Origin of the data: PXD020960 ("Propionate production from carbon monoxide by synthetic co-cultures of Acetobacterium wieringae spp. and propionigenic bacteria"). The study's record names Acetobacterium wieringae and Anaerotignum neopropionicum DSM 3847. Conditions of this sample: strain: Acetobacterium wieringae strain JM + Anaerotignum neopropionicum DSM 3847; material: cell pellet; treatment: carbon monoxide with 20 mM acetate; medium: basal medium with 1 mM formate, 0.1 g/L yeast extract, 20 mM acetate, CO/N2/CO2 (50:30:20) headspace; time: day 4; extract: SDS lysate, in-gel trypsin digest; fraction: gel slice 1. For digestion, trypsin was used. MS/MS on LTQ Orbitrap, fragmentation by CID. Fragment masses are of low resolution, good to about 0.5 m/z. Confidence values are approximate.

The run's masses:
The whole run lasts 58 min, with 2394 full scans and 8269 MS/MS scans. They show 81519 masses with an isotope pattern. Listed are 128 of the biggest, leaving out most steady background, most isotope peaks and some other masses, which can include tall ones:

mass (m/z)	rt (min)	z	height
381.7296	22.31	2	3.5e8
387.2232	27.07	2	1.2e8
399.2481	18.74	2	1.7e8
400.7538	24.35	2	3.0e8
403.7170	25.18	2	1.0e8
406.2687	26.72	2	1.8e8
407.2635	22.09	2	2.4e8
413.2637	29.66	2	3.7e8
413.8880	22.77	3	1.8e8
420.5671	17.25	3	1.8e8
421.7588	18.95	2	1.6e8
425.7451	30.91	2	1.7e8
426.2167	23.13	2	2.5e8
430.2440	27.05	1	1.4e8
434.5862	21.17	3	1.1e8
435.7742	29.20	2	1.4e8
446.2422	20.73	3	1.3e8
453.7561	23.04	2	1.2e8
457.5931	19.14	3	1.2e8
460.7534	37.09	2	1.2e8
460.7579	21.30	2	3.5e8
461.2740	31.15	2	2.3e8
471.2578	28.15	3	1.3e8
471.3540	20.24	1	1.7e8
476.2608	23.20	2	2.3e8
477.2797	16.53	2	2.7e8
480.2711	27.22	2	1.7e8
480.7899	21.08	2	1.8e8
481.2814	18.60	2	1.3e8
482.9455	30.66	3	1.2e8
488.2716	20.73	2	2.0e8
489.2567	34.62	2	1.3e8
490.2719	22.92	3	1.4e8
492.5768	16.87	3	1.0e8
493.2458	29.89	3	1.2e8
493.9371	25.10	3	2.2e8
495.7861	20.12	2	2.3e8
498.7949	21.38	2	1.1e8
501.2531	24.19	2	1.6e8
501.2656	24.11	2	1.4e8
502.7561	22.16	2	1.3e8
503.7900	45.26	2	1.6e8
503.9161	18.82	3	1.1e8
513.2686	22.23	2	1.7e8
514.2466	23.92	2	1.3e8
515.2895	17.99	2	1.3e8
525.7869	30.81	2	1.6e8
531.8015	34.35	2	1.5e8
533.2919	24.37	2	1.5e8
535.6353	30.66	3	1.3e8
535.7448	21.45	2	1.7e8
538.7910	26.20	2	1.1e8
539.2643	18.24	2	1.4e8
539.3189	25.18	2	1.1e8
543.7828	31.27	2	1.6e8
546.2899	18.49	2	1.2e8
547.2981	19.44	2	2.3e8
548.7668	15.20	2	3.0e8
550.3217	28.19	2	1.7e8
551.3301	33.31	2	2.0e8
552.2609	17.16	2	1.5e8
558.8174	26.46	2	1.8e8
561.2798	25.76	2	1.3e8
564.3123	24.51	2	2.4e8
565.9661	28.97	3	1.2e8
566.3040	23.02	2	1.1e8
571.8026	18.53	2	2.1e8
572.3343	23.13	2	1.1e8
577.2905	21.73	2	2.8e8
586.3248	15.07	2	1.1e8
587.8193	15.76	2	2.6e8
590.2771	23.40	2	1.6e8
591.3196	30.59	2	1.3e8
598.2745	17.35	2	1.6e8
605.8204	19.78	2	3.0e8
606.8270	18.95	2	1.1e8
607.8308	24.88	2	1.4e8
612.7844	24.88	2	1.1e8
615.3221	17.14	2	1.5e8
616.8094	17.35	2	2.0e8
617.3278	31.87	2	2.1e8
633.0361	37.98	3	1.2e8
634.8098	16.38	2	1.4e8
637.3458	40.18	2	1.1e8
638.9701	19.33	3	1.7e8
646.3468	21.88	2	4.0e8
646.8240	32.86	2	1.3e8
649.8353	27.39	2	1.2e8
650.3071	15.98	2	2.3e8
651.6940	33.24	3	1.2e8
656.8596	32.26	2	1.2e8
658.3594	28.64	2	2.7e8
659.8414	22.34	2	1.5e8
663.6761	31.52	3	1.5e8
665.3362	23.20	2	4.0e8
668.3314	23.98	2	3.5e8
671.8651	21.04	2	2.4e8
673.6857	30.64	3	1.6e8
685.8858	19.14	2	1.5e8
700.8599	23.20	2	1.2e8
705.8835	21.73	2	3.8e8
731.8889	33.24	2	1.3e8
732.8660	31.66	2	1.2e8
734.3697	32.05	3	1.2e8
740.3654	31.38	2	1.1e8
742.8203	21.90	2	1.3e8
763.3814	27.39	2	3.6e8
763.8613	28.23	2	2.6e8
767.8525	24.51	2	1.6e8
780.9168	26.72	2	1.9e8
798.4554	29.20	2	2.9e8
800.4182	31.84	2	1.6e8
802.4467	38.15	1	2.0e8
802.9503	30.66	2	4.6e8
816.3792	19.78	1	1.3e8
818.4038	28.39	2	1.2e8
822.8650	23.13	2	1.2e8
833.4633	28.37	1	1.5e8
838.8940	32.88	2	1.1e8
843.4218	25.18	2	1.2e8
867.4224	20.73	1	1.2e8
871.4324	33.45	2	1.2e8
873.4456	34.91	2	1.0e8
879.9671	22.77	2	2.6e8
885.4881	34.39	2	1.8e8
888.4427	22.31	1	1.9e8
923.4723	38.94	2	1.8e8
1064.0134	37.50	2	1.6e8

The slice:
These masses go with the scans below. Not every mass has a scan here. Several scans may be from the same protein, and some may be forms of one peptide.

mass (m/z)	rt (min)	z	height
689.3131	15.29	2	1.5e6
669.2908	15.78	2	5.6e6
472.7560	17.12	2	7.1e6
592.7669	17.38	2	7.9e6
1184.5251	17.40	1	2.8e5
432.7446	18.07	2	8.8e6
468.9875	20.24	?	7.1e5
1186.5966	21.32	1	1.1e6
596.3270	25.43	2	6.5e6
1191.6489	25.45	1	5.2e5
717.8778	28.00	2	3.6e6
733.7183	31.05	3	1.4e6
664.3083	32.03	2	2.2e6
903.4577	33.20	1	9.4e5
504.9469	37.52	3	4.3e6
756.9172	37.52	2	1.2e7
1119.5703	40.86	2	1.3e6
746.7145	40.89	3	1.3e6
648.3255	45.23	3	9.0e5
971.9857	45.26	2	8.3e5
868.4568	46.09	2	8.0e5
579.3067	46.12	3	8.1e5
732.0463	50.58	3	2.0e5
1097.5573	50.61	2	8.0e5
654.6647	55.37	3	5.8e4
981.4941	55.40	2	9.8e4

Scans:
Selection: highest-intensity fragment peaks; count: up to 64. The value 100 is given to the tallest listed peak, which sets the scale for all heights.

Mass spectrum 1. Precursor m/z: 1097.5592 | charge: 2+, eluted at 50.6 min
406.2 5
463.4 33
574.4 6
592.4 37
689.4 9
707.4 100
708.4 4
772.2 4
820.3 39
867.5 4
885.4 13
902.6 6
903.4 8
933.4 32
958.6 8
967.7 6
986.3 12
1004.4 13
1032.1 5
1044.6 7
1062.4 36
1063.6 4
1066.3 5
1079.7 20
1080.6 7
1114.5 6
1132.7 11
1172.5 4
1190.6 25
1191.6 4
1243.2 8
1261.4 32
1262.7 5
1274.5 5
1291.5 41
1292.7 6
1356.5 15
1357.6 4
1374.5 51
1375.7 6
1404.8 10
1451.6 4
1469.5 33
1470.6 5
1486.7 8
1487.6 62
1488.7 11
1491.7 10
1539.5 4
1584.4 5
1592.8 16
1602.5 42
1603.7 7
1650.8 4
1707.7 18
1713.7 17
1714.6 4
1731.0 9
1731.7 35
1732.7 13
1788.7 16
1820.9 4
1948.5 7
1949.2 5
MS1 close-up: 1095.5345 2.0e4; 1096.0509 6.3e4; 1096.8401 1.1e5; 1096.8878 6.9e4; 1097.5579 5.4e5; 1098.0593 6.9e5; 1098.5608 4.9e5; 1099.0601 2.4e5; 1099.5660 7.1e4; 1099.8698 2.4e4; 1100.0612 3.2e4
Peptide call: FIILDTSLTQELLDEGC[Carbamidomethyl]AR, probability 99%
Peak annotations:
406.2,y3
463.4,y4
592.4,y5
707.4,y6
708.4,y6 isotope
772.2,b7-H2O
820.3,y7
885.4,b8-H2O
903.4,b8
933.4,y8
958.6,y17-H2O++
967.7,y17++
986.3,b9-H2O
1004.4,b9
1044.6,y9-H2O
1062.4,y9
1114.5,b10-H2O
1132.7,b10
1172.5,y10-H2O
1190.6,y10
1191.6,y10 isotope
1261.4,b11
1274.5,y11-NH3
1291.5,y11
1356.5,b12-H2O
1374.5,b12
1404.8,y12
1487.6,b13
1488.7,b13 isotope
1491.7,y13
1592.8,y14
1602.5,b14
1603.7,b14 isotope
1707.7,y15
1713.7,b15-H2O
1714.6,b15-H2O isotope
1731.7,b15
1732.7,b15 isotope
1788.7,b16
1820.9,y16

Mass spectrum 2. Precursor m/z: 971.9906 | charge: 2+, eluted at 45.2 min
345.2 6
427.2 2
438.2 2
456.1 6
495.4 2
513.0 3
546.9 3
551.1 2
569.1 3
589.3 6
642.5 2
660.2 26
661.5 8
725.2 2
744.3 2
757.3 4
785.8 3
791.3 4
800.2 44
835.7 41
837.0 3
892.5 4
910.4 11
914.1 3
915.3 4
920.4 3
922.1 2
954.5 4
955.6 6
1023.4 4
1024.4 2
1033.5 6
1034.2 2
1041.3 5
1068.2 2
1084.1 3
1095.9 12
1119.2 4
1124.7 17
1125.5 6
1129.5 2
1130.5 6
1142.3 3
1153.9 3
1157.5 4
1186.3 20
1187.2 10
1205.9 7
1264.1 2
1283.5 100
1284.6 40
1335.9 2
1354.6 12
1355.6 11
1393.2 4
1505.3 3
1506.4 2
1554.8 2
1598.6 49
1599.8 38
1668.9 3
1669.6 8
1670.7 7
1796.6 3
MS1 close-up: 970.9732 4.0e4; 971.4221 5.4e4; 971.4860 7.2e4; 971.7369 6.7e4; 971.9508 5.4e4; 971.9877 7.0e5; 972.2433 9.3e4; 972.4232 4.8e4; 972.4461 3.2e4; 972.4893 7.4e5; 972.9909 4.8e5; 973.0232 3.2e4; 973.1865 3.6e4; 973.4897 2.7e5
Peptide call: LC[Carbamidomethyl]APFAPYITEELYQK, probability 99%
Peak annotations:
345.2,b3
438.2,y3
551.1,y4
589.3,b5
660.2,b6
757.3,b7
800.2,y13++
835.7,y14++
910.4,y7
920.4,b8
1023.4,y8
1024.4,y8 isotope
1033.5,b9
1186.3,y9
1187.2,y9 isotope
1283.5,y10
1284.6,y10 isotope
1354.6,y11
1355.6,y11 isotope
1598.6,y13
1599.8,y13 isotope
1668.9,b14
1669.6,y14
1670.7,y14 isotope

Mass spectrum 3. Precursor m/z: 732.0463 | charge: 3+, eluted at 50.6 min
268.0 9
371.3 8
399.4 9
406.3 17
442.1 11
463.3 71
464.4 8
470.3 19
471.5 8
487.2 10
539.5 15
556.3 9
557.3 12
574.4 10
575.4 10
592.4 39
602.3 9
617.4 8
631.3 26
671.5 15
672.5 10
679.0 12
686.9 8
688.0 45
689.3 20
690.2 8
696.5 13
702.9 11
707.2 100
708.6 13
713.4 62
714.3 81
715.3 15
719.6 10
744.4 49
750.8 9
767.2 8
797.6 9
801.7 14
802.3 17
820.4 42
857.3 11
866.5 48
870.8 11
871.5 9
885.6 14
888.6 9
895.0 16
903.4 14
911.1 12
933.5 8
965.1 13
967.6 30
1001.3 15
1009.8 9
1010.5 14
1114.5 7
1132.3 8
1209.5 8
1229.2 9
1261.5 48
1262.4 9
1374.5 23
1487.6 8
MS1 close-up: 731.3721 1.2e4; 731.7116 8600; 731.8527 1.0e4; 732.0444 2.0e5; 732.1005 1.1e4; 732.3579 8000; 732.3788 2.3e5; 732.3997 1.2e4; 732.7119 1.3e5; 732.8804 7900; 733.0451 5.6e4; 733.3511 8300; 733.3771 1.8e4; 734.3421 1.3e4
Same neutral mass as scan 1, at another charge and at about the same time. The peaks in common include that scan's b13, y3, y4, y5, y6, y7, y8 and y17++.
Peptide call: FIILDTSLTQELLDEGC[Carbamidomethyl]AR, probability 90%
Peak annotations:
406.3,y3
463.3,y4
464.4,y4 isotope
487.2,b4
574.4,a5 or y5-H2O
592.4,y5
602.3,b5
631.3,b11++
679.0,b12-H2O++
688.0,b12++
689.3,y6-H2O
690.2,y6-H2O isotope
702.9,y12++
707.2,y6
744.4,b13++
802.3,b14++ or y7-H2O
820.4,y7
866.5,b15++
895.0,b16++
903.4,b8
911.1,y16++
933.5,y8
967.6,y17++
1010.5,b18++
1114.5,b10-H2O
1261.5,b11
1262.4,b11 isotope
1487.6,b13

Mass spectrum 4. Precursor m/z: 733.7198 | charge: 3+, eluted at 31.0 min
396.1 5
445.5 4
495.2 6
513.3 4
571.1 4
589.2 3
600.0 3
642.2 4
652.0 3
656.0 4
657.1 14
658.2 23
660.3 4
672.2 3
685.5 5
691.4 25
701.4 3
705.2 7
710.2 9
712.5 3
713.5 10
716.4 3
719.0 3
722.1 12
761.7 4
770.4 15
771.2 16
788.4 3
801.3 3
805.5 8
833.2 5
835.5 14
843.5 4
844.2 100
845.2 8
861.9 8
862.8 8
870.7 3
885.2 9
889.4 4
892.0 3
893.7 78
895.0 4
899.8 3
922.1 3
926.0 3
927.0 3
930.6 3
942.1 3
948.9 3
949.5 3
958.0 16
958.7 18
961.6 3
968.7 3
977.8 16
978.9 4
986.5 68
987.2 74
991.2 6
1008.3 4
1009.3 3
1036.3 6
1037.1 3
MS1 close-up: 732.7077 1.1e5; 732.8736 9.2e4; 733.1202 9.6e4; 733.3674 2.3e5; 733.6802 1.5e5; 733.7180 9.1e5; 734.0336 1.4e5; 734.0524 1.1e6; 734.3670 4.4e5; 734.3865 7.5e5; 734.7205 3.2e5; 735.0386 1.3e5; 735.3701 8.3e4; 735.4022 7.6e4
Peptide call: AGVGEVFNLNGHDTGIELTKK, probability 99%
Peak annotations:
513.3,b6
657.1,y12++
658.2,y18+++
660.3,b7
691.4,y19+++
710.2,y20+++
713.5,y13++ or y6-H2O
770.4,y14++ or y7-H2O
788.4,y7
844.2,y15++
893.7,y16++
958.0,y17++
986.5,y18++

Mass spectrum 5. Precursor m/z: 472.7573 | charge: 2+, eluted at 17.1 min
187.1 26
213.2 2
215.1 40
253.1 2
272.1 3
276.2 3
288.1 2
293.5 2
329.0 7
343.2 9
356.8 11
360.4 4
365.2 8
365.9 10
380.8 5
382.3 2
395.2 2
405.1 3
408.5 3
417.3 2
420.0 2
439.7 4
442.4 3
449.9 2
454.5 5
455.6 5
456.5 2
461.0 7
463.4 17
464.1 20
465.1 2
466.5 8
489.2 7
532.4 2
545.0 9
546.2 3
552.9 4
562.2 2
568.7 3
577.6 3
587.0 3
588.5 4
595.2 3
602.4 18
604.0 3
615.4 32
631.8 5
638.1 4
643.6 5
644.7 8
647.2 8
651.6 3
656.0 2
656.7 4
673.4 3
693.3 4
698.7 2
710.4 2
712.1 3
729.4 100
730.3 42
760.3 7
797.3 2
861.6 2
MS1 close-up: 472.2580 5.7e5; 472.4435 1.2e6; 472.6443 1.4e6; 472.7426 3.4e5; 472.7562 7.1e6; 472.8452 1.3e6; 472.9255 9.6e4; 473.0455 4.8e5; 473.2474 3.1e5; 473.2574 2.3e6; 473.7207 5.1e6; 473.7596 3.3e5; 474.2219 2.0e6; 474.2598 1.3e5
Peptide call: DVQLENVK, probability 35%
Peak annotations:
187.1,a2
215.1,b2
343.2,b3
356.8,y6-H2O++
365.9,y6++
489.2,y4
602.4,y5

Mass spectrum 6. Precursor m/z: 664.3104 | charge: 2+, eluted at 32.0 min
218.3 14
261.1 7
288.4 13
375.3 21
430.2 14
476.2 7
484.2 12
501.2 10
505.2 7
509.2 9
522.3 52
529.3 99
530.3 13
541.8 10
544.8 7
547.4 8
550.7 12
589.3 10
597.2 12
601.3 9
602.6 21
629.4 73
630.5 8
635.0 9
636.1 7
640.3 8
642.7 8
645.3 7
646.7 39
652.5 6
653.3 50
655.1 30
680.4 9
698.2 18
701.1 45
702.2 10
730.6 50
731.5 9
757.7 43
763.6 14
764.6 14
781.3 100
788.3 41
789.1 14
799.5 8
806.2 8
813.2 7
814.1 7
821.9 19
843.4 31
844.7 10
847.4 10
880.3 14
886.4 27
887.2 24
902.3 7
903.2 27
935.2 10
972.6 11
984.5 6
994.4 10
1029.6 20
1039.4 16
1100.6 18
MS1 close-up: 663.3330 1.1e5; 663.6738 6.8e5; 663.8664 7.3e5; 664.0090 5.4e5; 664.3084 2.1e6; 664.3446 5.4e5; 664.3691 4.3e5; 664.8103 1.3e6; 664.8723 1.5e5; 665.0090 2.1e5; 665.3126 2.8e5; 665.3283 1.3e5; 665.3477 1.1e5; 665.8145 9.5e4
Peptide call: EGFNVQMFNNK, probability 99%
Peak annotations:
261.1,y2
375.3,y3
430.2,b4-H2O
505.2,y4-NH3
522.3,y4
529.3,b5-H2O
547.4,b5
653.3,y5
781.3,y6
788.3,b7-H2O
789.1,b7-H2O isotope
806.2,b7
880.3,y7
994.4,y8

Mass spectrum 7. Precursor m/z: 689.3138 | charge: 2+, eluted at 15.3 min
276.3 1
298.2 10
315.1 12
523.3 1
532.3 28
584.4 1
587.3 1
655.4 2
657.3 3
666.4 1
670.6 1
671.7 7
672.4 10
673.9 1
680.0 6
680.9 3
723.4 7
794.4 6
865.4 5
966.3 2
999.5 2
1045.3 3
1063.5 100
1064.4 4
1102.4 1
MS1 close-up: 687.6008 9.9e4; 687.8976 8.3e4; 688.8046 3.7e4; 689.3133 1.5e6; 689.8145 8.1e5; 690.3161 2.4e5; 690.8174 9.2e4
Peptide call: WQPTAAGM[Oxidation]NETR, probability 99%
Peak annotations:
276.3,y2
298.2,b2-NH3
315.1,b2
532.3,y10++
655.4,b6
723.4,y6
794.4,y7
865.4,y8
1063.5,y10
1064.4,y10 isotope

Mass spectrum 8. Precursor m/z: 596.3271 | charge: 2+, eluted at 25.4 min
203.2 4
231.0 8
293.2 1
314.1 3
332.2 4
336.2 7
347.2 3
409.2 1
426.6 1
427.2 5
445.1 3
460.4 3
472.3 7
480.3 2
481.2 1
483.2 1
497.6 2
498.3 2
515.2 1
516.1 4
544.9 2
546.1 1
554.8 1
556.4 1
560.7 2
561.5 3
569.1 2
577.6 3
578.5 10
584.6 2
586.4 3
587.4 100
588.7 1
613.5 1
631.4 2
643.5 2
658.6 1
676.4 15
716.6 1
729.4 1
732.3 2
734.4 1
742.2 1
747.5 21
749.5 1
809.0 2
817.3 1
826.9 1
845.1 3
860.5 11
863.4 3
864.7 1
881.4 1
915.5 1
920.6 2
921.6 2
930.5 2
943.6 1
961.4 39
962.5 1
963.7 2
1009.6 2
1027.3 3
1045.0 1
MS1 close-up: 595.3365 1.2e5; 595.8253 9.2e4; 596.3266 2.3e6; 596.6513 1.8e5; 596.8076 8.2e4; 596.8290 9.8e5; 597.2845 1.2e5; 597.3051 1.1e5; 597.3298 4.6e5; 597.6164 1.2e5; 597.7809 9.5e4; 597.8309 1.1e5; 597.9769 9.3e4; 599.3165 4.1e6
Peptide call: TETLADTITVK, probability 99%
Peak annotations:
203.2,a2
231.0,b2
314.1,b3-H2O
332.2,b3
347.2,y3
427.2,b4-H2O
445.1,b4
460.4,y4
498.3,b5-H2O
516.1,b5
561.5,y5
587.4,prec-H2O++
676.4,y6
747.5,y7
860.5,y8
961.4,y9
962.5,y9 isotope

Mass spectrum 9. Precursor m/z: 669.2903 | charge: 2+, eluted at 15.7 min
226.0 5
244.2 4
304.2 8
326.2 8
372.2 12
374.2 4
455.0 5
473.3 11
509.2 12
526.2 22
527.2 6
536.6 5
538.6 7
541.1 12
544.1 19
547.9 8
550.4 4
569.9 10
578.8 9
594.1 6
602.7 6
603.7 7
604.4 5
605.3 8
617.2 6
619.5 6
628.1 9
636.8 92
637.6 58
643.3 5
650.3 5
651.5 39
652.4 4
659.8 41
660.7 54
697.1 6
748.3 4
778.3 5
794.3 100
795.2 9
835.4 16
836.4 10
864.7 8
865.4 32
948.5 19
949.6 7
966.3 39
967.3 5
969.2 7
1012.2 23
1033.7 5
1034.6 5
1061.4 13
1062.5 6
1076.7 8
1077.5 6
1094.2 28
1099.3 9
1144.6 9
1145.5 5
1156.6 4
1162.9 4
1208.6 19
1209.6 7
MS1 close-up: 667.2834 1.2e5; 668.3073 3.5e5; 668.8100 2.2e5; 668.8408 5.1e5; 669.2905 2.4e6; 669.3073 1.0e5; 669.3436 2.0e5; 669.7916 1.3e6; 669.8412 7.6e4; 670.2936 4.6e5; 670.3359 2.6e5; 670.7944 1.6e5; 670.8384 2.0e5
Peptide call: NEQTAPHYASGY, probability 99%
Peak annotations:
226.0,b2-H2O
244.2,b2
326.2,y3
372.2,b3
455.0,b4-H2O
473.3,b4
526.2,b5-H2O
544.1,b5
547.9,y10++
578.8,b11++
660.7,prec-H2O++
778.3,b7
794.3,y7
795.2,y7 isotope
865.4,y8
948.5,y9-H2O
949.6,y9-H2O isotope
966.3,y9
967.3,y9 isotope
1012.2,b9
1094.2,y10
1099.3,b10
1156.6,b11

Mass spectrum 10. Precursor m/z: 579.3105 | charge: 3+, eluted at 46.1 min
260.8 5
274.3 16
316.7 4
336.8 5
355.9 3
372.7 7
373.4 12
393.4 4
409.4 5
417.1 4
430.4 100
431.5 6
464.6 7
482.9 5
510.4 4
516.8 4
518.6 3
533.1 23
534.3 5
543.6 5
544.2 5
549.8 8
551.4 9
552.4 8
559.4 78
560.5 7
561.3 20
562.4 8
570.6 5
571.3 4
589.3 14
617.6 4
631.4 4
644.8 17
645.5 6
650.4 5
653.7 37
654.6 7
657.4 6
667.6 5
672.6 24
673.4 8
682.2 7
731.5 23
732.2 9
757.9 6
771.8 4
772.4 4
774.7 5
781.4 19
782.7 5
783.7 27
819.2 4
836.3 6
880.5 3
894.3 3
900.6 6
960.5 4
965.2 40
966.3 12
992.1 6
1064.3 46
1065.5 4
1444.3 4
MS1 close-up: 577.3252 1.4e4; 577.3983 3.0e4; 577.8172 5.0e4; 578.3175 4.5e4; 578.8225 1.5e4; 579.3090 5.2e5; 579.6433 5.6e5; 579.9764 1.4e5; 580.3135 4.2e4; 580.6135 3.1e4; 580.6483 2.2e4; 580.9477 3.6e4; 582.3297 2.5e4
Peptide call: AVYNTTWEVLEGVVR, probability 90%
Peak annotations:
274.3,y2
336.8,y6++
373.4,y3
430.4,y4
431.5,y4 isotope
533.1,b9++
559.4,y5
560.5,y5 isotope
589.3,b10++
644.8,y11++ or b11-H2O++
650.4,b6
653.7,b11++
672.6,y6
732.2,b13++
781.4,b14++
783.7,y13++
900.6,y8
965.2,b8
966.3,b8 isotope

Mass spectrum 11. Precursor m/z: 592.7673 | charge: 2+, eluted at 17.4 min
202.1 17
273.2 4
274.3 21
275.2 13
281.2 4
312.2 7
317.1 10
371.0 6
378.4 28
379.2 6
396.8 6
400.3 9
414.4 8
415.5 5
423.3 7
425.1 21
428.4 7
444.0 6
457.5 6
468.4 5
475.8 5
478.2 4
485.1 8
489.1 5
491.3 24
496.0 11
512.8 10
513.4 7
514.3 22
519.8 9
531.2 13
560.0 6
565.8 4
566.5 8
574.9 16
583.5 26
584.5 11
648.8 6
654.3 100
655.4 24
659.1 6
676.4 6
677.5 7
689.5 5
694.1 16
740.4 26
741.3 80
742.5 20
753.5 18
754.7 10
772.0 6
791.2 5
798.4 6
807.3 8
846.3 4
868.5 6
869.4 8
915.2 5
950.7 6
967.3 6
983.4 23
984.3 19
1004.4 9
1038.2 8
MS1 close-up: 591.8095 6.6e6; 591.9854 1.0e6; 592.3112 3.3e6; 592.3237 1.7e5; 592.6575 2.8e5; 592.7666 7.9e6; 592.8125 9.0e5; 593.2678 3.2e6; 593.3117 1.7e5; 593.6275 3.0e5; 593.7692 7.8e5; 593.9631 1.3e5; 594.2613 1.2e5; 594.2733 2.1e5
Peptide call: SNDDVYIC[Carbamidomethyl]AK, probability 99%
Peak annotations:
202.1,b2
317.1,b3
491.3,y4
531.2,b5
654.3,y5
655.4,y5 isotope
676.4,b6-H2O
753.5,y6
754.7,y6 isotope
807.3,b7
868.5,y7
967.3,b8
983.4,y8

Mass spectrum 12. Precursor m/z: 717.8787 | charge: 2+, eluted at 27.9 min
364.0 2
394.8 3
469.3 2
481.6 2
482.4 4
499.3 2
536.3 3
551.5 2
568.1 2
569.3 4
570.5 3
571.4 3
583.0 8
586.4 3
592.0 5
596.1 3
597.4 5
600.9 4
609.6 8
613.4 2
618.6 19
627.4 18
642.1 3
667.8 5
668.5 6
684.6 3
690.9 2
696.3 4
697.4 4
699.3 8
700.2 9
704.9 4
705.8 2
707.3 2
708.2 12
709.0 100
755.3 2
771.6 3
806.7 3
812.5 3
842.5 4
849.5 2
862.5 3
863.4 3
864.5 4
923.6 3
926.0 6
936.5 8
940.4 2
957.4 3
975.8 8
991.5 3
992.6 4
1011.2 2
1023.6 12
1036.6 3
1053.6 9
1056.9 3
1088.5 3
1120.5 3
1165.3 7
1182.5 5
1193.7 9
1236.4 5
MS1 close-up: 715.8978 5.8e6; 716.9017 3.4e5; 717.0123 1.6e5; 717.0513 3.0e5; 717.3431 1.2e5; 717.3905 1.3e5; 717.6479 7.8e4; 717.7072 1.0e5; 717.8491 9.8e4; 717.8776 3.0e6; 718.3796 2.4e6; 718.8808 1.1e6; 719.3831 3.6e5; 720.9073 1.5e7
Peptide call: QLGLSSKPEIEAY, probability 99%
Peak annotations:
499.3,b5
569.3,b6-NH3
586.4,b6
627.4,b12++
696.3,b7-H2O
709.0,prec-H2O++
923.6,b9-NH3
936.5,y8
1023.6,y9
1036.6,b10-NH3
1053.6,b10
1182.5,b11
1193.7,y11

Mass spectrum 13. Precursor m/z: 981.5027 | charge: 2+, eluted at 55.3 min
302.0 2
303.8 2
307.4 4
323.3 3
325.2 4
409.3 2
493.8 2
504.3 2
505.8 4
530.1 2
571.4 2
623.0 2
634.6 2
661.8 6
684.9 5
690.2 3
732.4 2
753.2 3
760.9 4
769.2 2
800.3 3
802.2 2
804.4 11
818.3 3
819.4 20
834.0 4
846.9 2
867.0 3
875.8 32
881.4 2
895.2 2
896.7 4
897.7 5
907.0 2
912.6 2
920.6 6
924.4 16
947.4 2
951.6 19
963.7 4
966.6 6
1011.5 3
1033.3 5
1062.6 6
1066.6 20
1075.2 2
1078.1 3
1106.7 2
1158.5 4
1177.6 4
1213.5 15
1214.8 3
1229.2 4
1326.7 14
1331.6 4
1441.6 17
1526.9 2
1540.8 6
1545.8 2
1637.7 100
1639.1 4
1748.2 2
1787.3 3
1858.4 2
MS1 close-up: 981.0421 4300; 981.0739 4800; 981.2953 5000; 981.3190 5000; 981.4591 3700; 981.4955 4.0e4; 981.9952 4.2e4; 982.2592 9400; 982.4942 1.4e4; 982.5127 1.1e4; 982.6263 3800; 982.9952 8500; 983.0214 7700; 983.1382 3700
Peptide call: NPLPVDIFDFNC[Carbamidomethyl]LIER, probability 90%
Peak annotations:
307.4,b3-H2O
325.2,b3
504.3,b5-NH3
690.2,y5
804.4,y6
819.4,y13++
867.0,y14-H2O++
875.8,y14++
896.7,b8
924.4,y15++
951.6,y7
1011.5,b9
1066.6,y8
1158.5,b10
1213.5,y9
1326.7,y10
1441.6,y11
1540.8,y12
1545.8,b13
1637.7,y13

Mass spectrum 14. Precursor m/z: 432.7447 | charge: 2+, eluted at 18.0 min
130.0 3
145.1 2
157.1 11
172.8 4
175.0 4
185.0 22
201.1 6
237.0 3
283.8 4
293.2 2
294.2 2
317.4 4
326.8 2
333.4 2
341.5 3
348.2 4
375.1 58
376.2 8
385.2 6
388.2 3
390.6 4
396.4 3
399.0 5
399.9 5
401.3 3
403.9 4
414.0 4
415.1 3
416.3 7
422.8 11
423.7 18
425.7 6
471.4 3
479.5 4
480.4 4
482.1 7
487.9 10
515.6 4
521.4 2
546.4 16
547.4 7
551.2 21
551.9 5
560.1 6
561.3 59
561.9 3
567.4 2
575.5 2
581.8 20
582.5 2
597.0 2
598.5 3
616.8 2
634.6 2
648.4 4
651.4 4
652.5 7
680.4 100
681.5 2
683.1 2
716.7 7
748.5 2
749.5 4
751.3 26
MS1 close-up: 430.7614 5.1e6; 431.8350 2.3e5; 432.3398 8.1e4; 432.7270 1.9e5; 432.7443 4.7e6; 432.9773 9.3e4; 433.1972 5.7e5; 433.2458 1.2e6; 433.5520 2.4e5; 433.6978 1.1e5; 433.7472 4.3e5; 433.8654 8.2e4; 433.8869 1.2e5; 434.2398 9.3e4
Peptide call: LAEAYGIK, probability 75%
Peak annotations:
130.0,y1-NH3
157.1,a2
185.0,b2
385.2,b4
423.7,prec-H2O++
551.2,y5
680.4,y6
681.5,y6 isotope
751.3,y7

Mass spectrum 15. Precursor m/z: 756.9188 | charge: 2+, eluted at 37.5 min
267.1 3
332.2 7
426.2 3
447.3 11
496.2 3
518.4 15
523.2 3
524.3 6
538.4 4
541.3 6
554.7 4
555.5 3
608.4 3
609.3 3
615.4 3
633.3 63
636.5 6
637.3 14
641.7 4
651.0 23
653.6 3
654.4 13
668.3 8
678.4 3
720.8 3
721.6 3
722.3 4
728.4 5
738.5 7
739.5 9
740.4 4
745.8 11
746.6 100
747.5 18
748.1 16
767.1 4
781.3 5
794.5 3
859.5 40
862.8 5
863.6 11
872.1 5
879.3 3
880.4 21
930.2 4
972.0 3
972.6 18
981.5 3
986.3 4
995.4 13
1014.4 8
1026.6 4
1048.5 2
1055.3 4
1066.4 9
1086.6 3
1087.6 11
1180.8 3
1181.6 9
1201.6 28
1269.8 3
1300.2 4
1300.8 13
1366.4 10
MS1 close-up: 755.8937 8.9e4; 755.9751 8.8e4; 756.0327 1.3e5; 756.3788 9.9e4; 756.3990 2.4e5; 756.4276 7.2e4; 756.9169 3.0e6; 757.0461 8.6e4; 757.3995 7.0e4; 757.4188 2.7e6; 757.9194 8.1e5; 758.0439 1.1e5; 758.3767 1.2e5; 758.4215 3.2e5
Peptide call: VLVNDLILDADGQK, probability 99%
Peak annotations:
332.2,y3
426.2,b4
447.3,y4
518.4,y5
523.2,b5-H2O
524.3,b5-NH3
541.3,b5
615.4,y6-H2O
633.3,y6
636.5,b6-H2O
637.3,b6-NH3
651.0,y12++
654.4,b6
728.4,y7-H2O
739.5,a7
746.6,y7
747.5,y7 isotope
748.1,prec-H2O++
859.5,y8
863.6,b8-NH3
880.4,b8
972.6,y9
995.4,b9
1048.5,b10-H2O
1087.6,y10
1181.6,b11
1201.6,y11
1300.8,y12

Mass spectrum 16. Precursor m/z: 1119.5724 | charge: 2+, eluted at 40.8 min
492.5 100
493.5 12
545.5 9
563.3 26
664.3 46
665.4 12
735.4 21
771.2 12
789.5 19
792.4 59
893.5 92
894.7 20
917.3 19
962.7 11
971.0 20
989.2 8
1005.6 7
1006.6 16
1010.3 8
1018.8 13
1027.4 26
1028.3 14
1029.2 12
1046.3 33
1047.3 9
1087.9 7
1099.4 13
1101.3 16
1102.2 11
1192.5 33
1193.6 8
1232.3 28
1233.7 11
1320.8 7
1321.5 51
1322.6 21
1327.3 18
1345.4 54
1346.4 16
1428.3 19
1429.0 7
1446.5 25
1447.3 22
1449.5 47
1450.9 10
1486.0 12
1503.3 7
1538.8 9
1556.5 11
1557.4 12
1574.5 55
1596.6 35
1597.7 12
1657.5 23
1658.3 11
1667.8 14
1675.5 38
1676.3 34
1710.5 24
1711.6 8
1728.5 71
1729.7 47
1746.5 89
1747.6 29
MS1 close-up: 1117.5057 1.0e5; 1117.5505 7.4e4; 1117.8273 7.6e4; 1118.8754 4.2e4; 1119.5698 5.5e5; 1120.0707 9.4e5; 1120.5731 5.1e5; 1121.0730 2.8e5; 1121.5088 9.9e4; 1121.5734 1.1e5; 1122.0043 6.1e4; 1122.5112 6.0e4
Peptide call: ALIGTDAFQEADITGATAPFTK, probability 99%
Peak annotations:
563.3,y5
664.3,y6
665.4,y6 isotope
735.4,y7
771.2,b8-H2O
789.5,b8
792.4,y8
893.5,y9
894.7,y9 isotope
917.3,b9
971.0,y19++
1027.4,y20++
1046.3,b10
1047.3,b10 isotope
1099.4,b11-H2O
1192.5,y12
1193.6,y12 isotope
1232.3,b12
1321.5,y13
1322.6,y13 isotope
1327.3,b13-H2O
1345.4,b13
1346.4,b13 isotope
1446.5,b14
1447.3,b14 isotope
1449.5,y14
1503.3,b15
1556.5,b16-H2O
1574.5,b16
1596.6,y15
1597.7,y15 isotope
1657.5,b17-H2O
1667.8,y16
1675.5,b17
1676.3,b17 isotope
1746.5,b18
1747.6,b18 isotope

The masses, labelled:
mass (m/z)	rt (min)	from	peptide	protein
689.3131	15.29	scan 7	WQPTAAGM[Oxidation]NETR	Clostridial hydrophobic W (A0ABY6H9Q5)
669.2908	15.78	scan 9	NEQTAPHYASGY	Acetolactate synthase (A0A1F2PI33)
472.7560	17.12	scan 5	DVQLENVK (only a guess)	Acetolactate synthase (A0A1F2PI33), if the peptide is right
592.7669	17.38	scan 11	SNDDVYIC[Carbamidomethyl]AK	ileS
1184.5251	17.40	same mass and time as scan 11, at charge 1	SNDDVYIC[Carbamidomethyl]AK	ileS
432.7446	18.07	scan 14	LAEAYGIK (uncertain)	Acetolactate synthase (A0A1F2PI33), if the peptide is right
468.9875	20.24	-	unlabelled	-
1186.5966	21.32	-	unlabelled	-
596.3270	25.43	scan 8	TETLADTITVK	ileS
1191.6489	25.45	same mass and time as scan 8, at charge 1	TETLADTITVK	ileS
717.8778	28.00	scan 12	QLGLSSKPEIEAY	ileS
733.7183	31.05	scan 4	AGVGEVFNLNGHDTGIELTKK	ileS
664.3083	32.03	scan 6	EGFNVQMFNNK	ileS
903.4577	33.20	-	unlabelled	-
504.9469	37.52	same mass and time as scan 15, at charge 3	VLVNDLILDADGQK	ileS
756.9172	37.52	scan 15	VLVNDLILDADGQK	ileS
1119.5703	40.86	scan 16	ALIGTDAFQEADITGATAPFTK	Acetolactate synthase (A0A1F2PI33)
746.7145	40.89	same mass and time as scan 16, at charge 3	ALIGTDAFQEADITGATAPFTK	Acetolactate synthase (A0A1F2PI33)
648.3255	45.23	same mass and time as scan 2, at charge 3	LC[Carbamidomethyl]APFAPYITEELYQK	ileS
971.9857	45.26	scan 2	LC[Carbamidomethyl]APFAPYITEELYQK	ileS
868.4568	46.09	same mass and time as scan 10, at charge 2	AVYNTTWEVLEGVVR	ileS
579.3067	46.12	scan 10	AVYNTTWEVLEGVVR	ileS
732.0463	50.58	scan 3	FIILDTSLTQELLDEGC[Carbamidomethyl]AR	ileS
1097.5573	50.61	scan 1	FIILDTSLTQELLDEGC[Carbamidomethyl]AR	ileS
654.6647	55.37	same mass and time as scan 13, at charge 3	NPLPVDIFDFNC[Carbamidomethyl]LIER	Clostridial hydrophobic W (A0ABY6H9Q5)
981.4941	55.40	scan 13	NPLPVDIFDFNC[Carbamidomethyl]LIER	Clostridial hydrophobic W (A0ABY6H9Q5)

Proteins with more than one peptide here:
- Scans 1, 2, 3, 4, 6, 8, 10, 11, 12 and 15: 9 peptides of Isoleucine--tRNA ligase (ileS, A0A5D0WJU8). These scans cover residues 100-112, 249-258, 577-590, 738-768, 928-957 and 1001-1032 of its 1032 residues.
- Scans 7 and 13: 2 peptides of Clostridial hydrophobic W (LNN31_10435, A0ABY6H9Q5). These scans cover residues 397-412 and 720-731 of its 1015 residues.
- Scans 9 and 16: 2 peptides of Acetolactate synthase (ilvB_2, A0A1F2PI33). These scans cover residues 49-60 and 105-126 of its 548 residues. Scans 5 and 14 may belong here too.